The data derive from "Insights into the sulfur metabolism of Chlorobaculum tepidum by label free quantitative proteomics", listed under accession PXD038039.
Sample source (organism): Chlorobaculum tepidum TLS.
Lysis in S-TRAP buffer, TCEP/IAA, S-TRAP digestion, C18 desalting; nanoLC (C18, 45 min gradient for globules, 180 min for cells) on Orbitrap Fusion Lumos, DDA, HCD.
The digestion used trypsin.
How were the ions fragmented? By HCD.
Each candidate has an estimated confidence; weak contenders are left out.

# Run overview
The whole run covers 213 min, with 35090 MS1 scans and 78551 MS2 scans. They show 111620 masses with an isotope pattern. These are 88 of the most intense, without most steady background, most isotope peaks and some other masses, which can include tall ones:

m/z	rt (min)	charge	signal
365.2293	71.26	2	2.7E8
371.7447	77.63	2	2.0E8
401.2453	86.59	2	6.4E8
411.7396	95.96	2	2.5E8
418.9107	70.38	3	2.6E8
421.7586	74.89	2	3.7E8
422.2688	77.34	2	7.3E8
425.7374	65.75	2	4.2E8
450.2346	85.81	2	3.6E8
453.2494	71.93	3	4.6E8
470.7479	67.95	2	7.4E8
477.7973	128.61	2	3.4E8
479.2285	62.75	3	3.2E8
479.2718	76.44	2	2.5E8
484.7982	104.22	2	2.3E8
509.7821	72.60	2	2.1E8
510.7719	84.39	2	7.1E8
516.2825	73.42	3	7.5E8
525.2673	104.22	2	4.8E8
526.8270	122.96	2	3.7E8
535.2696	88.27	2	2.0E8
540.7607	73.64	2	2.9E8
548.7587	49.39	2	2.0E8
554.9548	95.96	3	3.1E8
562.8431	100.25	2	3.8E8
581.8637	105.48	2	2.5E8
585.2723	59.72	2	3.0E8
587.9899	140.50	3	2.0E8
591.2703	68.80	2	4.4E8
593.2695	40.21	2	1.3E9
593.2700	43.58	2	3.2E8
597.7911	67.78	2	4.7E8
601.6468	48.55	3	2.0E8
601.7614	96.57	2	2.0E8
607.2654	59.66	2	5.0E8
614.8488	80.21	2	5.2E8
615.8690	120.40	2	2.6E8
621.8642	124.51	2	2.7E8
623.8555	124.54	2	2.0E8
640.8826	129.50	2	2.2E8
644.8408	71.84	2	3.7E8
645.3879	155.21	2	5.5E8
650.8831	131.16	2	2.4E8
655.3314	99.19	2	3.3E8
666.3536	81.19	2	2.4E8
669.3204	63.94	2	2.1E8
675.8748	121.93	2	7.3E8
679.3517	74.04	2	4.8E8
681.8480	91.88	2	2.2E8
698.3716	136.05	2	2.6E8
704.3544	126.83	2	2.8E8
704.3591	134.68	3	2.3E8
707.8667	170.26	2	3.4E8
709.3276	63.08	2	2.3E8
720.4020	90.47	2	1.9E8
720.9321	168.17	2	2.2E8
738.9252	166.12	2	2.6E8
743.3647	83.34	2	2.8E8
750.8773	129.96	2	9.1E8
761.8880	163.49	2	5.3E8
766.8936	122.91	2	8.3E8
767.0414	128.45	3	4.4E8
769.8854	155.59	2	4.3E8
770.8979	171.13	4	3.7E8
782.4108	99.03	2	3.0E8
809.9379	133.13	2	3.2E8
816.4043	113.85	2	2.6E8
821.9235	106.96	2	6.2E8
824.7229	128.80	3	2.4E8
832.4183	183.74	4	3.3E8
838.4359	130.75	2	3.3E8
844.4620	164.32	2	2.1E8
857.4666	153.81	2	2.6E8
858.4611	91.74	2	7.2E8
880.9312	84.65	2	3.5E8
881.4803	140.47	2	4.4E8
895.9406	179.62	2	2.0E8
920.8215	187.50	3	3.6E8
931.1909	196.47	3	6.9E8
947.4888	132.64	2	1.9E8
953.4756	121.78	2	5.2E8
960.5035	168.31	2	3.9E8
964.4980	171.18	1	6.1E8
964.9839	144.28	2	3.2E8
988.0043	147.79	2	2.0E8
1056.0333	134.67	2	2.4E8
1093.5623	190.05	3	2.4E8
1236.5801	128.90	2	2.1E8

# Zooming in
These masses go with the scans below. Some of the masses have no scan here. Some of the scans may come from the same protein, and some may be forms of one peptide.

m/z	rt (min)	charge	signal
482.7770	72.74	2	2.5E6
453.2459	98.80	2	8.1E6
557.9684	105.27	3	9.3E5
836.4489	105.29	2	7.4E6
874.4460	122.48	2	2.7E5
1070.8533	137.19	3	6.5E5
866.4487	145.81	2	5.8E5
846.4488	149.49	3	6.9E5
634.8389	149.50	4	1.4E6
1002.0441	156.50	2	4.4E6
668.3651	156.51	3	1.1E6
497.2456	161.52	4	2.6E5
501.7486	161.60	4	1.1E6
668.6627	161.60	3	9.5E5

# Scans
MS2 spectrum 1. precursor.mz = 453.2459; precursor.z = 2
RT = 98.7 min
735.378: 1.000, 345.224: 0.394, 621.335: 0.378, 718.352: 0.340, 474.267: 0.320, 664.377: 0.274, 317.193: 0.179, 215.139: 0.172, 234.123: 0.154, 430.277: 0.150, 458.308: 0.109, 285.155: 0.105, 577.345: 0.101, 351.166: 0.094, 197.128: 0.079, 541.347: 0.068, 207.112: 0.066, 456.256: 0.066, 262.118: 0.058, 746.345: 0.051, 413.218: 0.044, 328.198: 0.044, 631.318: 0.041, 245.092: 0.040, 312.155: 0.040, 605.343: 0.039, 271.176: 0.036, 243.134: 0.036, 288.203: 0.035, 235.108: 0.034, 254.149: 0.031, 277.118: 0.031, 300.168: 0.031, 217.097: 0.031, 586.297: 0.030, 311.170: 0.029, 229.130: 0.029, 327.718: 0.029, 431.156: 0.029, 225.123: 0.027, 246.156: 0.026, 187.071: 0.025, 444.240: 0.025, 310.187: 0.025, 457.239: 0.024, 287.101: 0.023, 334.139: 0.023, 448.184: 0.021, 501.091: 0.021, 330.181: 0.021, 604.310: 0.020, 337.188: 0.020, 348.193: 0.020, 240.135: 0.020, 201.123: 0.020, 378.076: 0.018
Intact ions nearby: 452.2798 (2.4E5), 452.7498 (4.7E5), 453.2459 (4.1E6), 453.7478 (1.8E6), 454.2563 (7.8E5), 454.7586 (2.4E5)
Top candidate: GINFEGLR
Estimated confidence: 99%
Alternatives: none close
From: Imidazole glycerol phosphate synthase subunit HisF (hisF, Q8KCB0)
Assignments:
y2 +LR	288.203
y3 +G	345.224
y4 +E	474.267
y5 +F	621.335
y5++	311.170
y6 +N	735.378
b3 +GIN	285.155
y2-NH3	271.176
y3-NH3	328.198
y4-H2O	456.256
y4-NH3	457.239
y5-NH3	604.310
y6-NH3	718.352
parent-H2O++	444.240
internal-EG	187.071
internal-NF-CO	234.123
internal-NF	262.118
internal-FE	277.118
internal-FEG	334.139
internal-NFEG	448.184
Probable second peptide in the scan: ELSFIAAR (2+), giving b2 243.134, y2 246.156, y3 317.193, y4 430.277, y5 577.345, y6 664.377

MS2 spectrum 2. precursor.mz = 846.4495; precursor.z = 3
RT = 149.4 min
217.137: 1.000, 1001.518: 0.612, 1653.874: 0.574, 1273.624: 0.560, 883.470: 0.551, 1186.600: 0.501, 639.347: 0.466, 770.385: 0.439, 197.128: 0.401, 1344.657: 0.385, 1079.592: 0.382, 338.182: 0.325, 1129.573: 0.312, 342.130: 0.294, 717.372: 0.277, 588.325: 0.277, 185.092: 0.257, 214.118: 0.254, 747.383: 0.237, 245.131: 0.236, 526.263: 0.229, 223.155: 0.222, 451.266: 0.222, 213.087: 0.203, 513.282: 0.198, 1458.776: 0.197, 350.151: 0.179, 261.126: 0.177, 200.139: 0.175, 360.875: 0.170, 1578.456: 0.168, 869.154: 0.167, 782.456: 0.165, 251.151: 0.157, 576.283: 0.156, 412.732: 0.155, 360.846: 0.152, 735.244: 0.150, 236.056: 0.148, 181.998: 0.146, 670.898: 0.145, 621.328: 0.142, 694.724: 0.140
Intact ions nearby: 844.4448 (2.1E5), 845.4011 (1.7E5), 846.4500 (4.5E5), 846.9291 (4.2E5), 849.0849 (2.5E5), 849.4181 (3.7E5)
Top candidate: MISTTVHIPVIASGGAGNLEHLYR isolated at M+1
Estimated confidence: 99%
Alternatives: none close
From: Imidazole glycerol phosphate synthase subunit HisF (hisF, Q8KCB0)
Assignments:
y2 +YR	338.182
y3 +L	451.266
y4 +H	588.325
y5 +E	717.372
y8 +GNL	1001.518
y10 +GA	1129.573
y11 +G	1186.600
y12 +S	1273.624
y13 +A	1344.657
y16 +PVI	1653.874
b2 +MI	245.131
b7	770.385
b8 +I	883.470
b10 +PV	1079.592
a2	217.137
internal-PV	197.128
internal-HI-CO	223.155
internal-HI	251.151

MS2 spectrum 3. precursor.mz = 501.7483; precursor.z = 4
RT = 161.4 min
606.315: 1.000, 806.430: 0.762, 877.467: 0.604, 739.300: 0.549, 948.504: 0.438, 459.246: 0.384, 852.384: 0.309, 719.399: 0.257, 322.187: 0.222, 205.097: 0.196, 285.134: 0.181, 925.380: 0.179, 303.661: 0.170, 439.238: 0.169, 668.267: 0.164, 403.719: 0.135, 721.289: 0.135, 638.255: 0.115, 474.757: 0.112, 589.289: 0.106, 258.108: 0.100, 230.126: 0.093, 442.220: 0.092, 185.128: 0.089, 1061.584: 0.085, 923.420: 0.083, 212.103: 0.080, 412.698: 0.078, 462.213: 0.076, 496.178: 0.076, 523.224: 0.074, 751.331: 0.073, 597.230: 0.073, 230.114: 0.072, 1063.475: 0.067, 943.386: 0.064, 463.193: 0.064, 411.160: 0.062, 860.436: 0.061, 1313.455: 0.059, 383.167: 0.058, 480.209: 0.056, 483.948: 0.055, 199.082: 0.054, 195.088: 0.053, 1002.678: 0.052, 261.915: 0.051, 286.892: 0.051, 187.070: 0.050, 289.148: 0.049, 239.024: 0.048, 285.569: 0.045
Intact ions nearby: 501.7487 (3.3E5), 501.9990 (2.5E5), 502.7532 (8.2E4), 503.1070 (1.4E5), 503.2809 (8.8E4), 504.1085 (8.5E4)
Top candidate: GFTDGHADAALAASIFHFR
Estimated confidence: 99%
Alternatives: none close
From: Imidazole glycerol phosphate synthase subunit HisF (hisF, Q8KCB0)
Assignments:
y2 +FR	322.187
y3 +H	459.246
y3++	230.126
y4 +F	606.315
y4++	303.661
y5 +I	719.399
y6 +S	806.430
y6++	403.719
y7 +A	877.467
y7++	439.238
y8 +A	948.504
y8++	474.757
y9 +L	1061.584
b2 +GF	205.097
b10	943.386
y3-NH3	442.220
y4-NH3	589.289
y7-NH3	860.436
b10-H2O	925.380
b10-H2O++	463.193
internal-AL	185.128
internal-AD	187.070
internal-GH	195.088
internal-AAS-H2O	212.103
internal-AAS	230.114
internal-ADA	258.108
internal-FH	285.134
internal-TDGH	411.160

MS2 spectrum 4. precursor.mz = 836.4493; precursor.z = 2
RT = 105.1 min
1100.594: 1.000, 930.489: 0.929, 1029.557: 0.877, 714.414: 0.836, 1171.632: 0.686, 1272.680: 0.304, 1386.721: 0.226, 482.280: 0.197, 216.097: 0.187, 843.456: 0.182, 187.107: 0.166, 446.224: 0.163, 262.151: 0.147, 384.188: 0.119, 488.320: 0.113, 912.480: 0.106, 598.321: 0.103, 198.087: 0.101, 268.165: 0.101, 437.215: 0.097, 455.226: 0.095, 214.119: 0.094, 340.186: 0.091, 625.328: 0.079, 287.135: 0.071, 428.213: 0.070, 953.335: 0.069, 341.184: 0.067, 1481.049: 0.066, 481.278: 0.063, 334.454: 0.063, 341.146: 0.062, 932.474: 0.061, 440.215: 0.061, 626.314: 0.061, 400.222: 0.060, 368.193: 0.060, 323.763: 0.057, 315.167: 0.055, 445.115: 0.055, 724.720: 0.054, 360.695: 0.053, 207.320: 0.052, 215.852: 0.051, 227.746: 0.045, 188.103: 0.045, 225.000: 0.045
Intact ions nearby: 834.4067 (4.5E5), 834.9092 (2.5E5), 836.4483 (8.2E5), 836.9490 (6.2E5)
Top candidate: VSVNTAAVSEPELISR
Estimated confidence: 99%
Alternatives: none close
From: Imidazole glycerol phosphate synthase subunit HisF (hisF, Q8KCB0)
Assignments:
y2 +SR	262.151
y4 +LI	488.320
y6 +PE	714.414
y7 +E	843.456
y8 +S	930.489
y9 +V	1029.557
y10 +A	1100.594
y11 +A	1171.632
y12 +T	1272.680
y13 +N	1386.721
b2 +VS	187.107
b4 +VN	400.222
y8-H2O	912.480
b3-H2O	268.165
b7-H2O	625.328
b7-NH3	626.314
internal-NT-CO	188.103
internal-NT-H2O	198.087
internal-VN	214.119
internal-NT	216.097
internal-NTA	287.135
internal-VNT	315.167
internal-PEL	340.186

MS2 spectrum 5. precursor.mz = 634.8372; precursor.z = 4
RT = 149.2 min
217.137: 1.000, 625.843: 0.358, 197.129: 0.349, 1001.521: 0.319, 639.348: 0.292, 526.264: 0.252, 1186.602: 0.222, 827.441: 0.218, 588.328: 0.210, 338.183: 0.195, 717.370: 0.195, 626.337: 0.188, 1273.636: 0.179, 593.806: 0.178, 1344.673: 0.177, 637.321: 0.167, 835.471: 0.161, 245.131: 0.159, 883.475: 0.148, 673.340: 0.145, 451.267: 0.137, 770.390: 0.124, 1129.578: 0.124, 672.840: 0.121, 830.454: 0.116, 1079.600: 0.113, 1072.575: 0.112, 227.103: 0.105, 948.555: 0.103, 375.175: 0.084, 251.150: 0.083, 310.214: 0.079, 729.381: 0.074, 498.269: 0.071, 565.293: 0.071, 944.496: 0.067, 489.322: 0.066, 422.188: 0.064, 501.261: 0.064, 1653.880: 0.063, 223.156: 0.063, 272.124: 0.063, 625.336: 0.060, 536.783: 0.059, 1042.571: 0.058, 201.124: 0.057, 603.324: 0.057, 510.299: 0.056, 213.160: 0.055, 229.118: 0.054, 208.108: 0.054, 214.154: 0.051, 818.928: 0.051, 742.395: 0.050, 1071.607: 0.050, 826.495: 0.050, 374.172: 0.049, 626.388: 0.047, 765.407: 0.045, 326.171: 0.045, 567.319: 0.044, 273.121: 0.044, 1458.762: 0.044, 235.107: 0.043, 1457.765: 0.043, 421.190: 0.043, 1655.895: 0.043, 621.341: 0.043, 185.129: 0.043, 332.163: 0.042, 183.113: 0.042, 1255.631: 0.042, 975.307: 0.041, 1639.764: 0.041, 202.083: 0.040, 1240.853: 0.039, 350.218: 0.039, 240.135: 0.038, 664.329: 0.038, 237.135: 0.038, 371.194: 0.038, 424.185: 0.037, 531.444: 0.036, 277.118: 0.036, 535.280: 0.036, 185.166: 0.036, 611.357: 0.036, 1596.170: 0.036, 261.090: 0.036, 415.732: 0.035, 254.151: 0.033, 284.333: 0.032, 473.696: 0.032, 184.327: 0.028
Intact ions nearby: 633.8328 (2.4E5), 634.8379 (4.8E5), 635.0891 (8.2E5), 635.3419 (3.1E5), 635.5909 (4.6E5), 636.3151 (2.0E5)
Top candidate: MISTTVHIPVIASGGAGNLEHLYR
Estimated confidence: 99%
Alternatives: none close
From: Imidazole glycerol phosphate synthase subunit HisF (hisF, Q8KCB0)
Assignments:
y2 +YR	338.183
y3 +L	451.267
y4 +H	588.328
y5 +E	717.370
y6 +L	830.454
y6++	415.732
y7 +N	944.496
y8 +G	1001.521
y8++	501.261
y9++ +A	536.783
y10 +G	1129.578
y10++	565.293
y11 +G	1186.602
y11++	593.806
y12 +S	1273.636
y12++	637.321
y13 +A	1344.673
y13++	672.840
y14 +I	1457.765
y14++	729.381
y16 +PV	1653.880
y16++	827.441
b2 +MI	245.131
b3 +S	332.163
b7	770.390
b8 +I	883.475
b10 +PV	1079.600
y12-H2O	1255.631
y13-NH3++	664.329
y16-NH3++	818.928
a2	217.137
a7	742.395
internal-IS-H2O	183.113
internal-IA	185.129
internal-VI-CO	185.166
internal-PV	197.129
internal-IS	201.124
internal-SGG	202.083
internal-VI	213.160
internal-HI-CO	223.156
internal-VH	237.135
internal-HI	251.150
internal-ASGG	273.121
internal-IPV	310.214
internal-VHI	350.218
y13++ isotope	673.340
y14 isotope	1458.762

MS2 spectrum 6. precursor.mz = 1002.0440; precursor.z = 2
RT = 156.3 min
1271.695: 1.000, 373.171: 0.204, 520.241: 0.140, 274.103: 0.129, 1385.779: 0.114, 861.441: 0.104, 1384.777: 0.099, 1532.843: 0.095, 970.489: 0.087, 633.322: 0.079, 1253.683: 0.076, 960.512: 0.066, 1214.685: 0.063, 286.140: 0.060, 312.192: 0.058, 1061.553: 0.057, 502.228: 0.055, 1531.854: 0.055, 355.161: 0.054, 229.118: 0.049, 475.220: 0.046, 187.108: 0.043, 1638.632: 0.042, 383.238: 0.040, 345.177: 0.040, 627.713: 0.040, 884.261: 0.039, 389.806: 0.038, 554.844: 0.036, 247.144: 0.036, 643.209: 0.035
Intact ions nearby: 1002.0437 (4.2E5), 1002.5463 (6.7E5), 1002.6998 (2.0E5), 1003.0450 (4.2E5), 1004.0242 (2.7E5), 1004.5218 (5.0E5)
Top candidate: VSGEVFIPLTVGGGISSVER
Estimated confidence: 90%
Alternatives: none close
From: Imidazole glycerol phosphate synthase subunit HisF (hisF, Q8KCB0)
Assignments:
y9	861.441
y10 +V	960.512
y11 +T	1061.553
y13 +PL	1271.695
y14 +I	1384.777
y15 +F	1531.854
b2 +VS	187.108
b4 +GE	373.171
y13-H2O	1253.683
b4-H2O	355.161
a4	345.177
internal-EV	229.118
internal-VF	247.144
internal-SGE	274.103
internal-GEV	286.140
internal-PLT	312.192
y14 isotope	1385.779

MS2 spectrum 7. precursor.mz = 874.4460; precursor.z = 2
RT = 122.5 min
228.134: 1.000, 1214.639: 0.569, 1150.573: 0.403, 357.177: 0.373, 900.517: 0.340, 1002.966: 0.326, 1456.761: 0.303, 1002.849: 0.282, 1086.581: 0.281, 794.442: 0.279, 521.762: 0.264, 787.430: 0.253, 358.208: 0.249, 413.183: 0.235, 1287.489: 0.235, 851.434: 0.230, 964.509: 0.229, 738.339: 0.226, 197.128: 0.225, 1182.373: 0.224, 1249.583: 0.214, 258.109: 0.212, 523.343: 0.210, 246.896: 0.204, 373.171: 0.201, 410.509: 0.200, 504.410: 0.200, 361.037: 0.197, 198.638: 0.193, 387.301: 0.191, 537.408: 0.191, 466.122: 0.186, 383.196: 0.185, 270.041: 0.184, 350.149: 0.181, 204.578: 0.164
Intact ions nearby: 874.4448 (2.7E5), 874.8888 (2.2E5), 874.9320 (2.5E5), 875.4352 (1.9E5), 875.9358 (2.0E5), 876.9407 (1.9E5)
Top candidate: VQELGAGEILLTSM[Oxidation]DR
Estimated confidence: 90%
Alternatives: none close
From: Imidazole glycerol phosphate synthase subunit HisF (hisF, Q8KCB0)
Assignments:
y6	738.339
y7 +L	851.434
y8 +I	964.509
y10 +GE	1150.573
b2 +VQ	228.134
b3 +E	357.177
y7-CH4SO	787.430
y8-CH4SO	900.517
y10-CH4SO	1086.581
y12-CH4SO	1214.639
y14-CH4SO	1456.761
internal-AGE	258.109

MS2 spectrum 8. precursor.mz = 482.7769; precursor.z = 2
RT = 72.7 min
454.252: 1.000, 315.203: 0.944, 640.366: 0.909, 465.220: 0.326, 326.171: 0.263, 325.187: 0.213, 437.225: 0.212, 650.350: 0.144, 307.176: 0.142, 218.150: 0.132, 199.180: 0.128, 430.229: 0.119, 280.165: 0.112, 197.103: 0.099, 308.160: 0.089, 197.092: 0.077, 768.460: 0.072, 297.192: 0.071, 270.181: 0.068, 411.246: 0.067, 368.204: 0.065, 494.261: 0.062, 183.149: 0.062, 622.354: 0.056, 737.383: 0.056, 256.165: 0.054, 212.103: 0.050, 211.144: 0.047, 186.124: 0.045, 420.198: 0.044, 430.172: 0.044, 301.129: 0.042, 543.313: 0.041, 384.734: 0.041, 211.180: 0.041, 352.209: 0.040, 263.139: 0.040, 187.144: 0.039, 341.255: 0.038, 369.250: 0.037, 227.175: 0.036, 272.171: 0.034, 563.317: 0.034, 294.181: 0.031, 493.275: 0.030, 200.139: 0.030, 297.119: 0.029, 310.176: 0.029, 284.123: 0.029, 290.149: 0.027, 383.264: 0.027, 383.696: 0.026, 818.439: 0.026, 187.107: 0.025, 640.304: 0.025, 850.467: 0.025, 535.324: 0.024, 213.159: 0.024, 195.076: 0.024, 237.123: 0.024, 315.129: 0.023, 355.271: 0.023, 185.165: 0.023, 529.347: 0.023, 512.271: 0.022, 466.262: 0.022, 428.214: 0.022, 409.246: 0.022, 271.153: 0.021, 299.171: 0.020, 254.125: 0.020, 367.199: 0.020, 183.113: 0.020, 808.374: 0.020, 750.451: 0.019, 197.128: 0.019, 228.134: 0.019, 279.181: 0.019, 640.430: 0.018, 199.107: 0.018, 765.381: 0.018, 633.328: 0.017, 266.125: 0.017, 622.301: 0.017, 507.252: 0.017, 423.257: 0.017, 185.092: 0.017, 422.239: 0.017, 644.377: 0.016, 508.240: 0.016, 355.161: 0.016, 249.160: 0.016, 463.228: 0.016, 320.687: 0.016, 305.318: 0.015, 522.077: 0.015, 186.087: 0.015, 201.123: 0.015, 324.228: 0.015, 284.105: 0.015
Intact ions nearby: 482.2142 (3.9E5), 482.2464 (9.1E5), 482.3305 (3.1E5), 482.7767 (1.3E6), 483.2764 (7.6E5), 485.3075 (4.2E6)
Top candidate: unidentified

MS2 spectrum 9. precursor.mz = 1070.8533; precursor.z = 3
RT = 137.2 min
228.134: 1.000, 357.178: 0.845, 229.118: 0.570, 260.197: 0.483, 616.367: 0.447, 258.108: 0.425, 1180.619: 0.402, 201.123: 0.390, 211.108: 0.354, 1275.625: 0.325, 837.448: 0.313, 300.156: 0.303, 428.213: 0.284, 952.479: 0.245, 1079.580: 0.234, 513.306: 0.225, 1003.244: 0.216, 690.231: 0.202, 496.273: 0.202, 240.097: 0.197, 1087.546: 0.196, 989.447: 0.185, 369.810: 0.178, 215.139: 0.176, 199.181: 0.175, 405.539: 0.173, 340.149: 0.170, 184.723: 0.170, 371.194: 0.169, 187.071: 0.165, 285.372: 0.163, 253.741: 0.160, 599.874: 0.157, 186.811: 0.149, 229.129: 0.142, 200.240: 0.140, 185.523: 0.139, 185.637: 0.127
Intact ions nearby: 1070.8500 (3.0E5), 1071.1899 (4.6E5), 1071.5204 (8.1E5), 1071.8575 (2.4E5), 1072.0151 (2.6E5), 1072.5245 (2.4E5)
Top candidate: VQELGAGEILLTSM[Oxidation]DRDGTQEGYDNEILK
Estimated confidence: 60%
Alternatives: none of these (40%)
From: Imidazole glycerol phosphate synthase subunit HisF (hisF, Q8KCB0), if the peptide is right
Assignments:
y2 +LK	260.197
y5 +NEI	616.367
b2 +VQ	228.134
b3 +E	357.178
b2-NH3	211.108
b3-NH3	340.149
internal-AGE-H2O	240.097
internal-AGE	258.108
internal-ELG	300.156
internal-QEL	371.194
internal-QELG	428.213

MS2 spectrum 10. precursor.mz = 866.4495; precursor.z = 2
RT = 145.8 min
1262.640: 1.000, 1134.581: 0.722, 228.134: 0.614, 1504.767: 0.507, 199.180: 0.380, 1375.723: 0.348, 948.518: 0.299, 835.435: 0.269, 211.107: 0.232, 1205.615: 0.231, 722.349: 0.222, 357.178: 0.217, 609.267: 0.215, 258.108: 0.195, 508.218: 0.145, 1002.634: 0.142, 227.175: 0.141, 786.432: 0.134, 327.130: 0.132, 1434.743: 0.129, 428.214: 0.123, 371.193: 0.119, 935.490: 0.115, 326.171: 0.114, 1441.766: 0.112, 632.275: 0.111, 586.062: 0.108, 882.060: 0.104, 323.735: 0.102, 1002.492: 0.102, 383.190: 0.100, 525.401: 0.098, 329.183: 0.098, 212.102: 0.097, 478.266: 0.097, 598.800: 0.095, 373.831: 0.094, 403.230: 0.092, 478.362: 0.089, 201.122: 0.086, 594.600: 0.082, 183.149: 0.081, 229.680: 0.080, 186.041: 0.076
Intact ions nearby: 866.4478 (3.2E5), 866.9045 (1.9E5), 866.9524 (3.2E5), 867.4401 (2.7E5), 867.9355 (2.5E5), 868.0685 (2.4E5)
Compared with scan 7, the neutral mass is about 15.99 Da lighter. The peaks in common include scan 7's b2 and b3. Moved by the same mass: scan 7's y6 to 722.349, y7 to 835.435, y8 to 948.518, y10 to 1134.581.
Top candidate: VQELGAGEILLTSMDR
Estimated confidence: 99%
Alternatives: none close
From: Imidazole glycerol phosphate synthase subunit HisF (hisF, Q8KCB0)
Assignments:
y4	508.218
y5 +T	609.267
y6 +L	722.349
y7 +L	835.435
y8 +I	948.518
y10 +GE	1134.581
y11 +A	1205.615
y12 +G	1262.640
y13 +L	1375.723
y14 +E	1504.767
b2 +VQ	228.134
b3 +E	357.178
b2-NH3	211.107
a3	329.183
internal-IL-CO	199.180
internal-IL	227.175
internal-QE	258.108
internal-QEL	371.193
internal-QELG	428.214

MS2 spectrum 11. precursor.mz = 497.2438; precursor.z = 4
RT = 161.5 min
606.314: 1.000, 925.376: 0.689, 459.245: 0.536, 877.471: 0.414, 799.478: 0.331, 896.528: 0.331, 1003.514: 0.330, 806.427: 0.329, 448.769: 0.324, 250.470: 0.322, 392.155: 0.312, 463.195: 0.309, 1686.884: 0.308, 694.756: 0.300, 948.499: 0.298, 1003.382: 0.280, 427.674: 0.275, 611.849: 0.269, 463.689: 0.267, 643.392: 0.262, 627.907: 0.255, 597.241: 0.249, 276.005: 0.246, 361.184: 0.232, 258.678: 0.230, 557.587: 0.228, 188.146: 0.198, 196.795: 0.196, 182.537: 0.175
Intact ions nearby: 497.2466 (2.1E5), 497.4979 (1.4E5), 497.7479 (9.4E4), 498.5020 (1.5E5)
Top candidate: GFTD[Dehydrated]GHADAALAASIFHFR
Estimated confidence: 35%
Alternatives: GFT[Dehydrated]DGHADAALAASIFHFR (35%); GFTDGHAD[Dehydrated]AALAASIFHFR (15%); none of these (15%)
The fragments leave the site open.
From: Imidazole glycerol phosphate synthase subunit HisF (hisF, Q8KCB0)
Assignments (first sequence):
y3 +HFR	459.245
y4 +F	606.314
y6 +SI	806.427
y7 +A	877.471
y8 +A	948.499
b6	597.241
b8++ +AD	392.155
b9++ +A	427.674
b10 +A	925.376
b10++	463.195

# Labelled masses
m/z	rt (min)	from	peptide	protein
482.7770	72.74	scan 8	unassigned	-
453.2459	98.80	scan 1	GINFEGLR	hisF
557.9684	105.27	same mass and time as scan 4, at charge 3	VSVNTAAVSEPELISR	hisF
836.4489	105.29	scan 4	VSVNTAAVSEPELISR	hisF
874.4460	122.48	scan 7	VQELGAGEILLTSM[Oxidation]DR	hisF
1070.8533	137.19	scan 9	VQELGAGEILLTSM[Oxidation]DRDGTQEGYDNEILK (uncertain)	hisF, if the peptide is right
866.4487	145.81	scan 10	VQELGAGEILLTSMDR	hisF
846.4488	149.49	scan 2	MISTTVHIPVIASGGAGNLEHLYR isolated at M+1	hisF
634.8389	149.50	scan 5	MISTTVHIPVIASGGAGNLEHLYR	hisF
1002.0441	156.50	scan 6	VSGEVFIPLTVGGGISSVER	hisF
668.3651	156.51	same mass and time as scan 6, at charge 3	VSGEVFIPLTVGGGISSVER	hisF
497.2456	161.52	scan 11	GFTD[Dehydrated]GHADAALAASIFHFR (site uncertain)	hisF
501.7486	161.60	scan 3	GFTDGHADAALAASIFHFR	hisF
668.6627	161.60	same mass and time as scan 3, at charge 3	GFTDGHADAALAASIFHFR	hisF

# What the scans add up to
- Scans 1, 2, 3, 4, 5, 6, 7, 10 and 11: 6 peptides of Imidazole glycerol phosphate synthase subunit HisF (hisF, Q8KCB0). These scans cover residues 20-27, 69-88, 100-115, 160-175 and 189-231 of its 251 residues. Scan 9 may belong here too.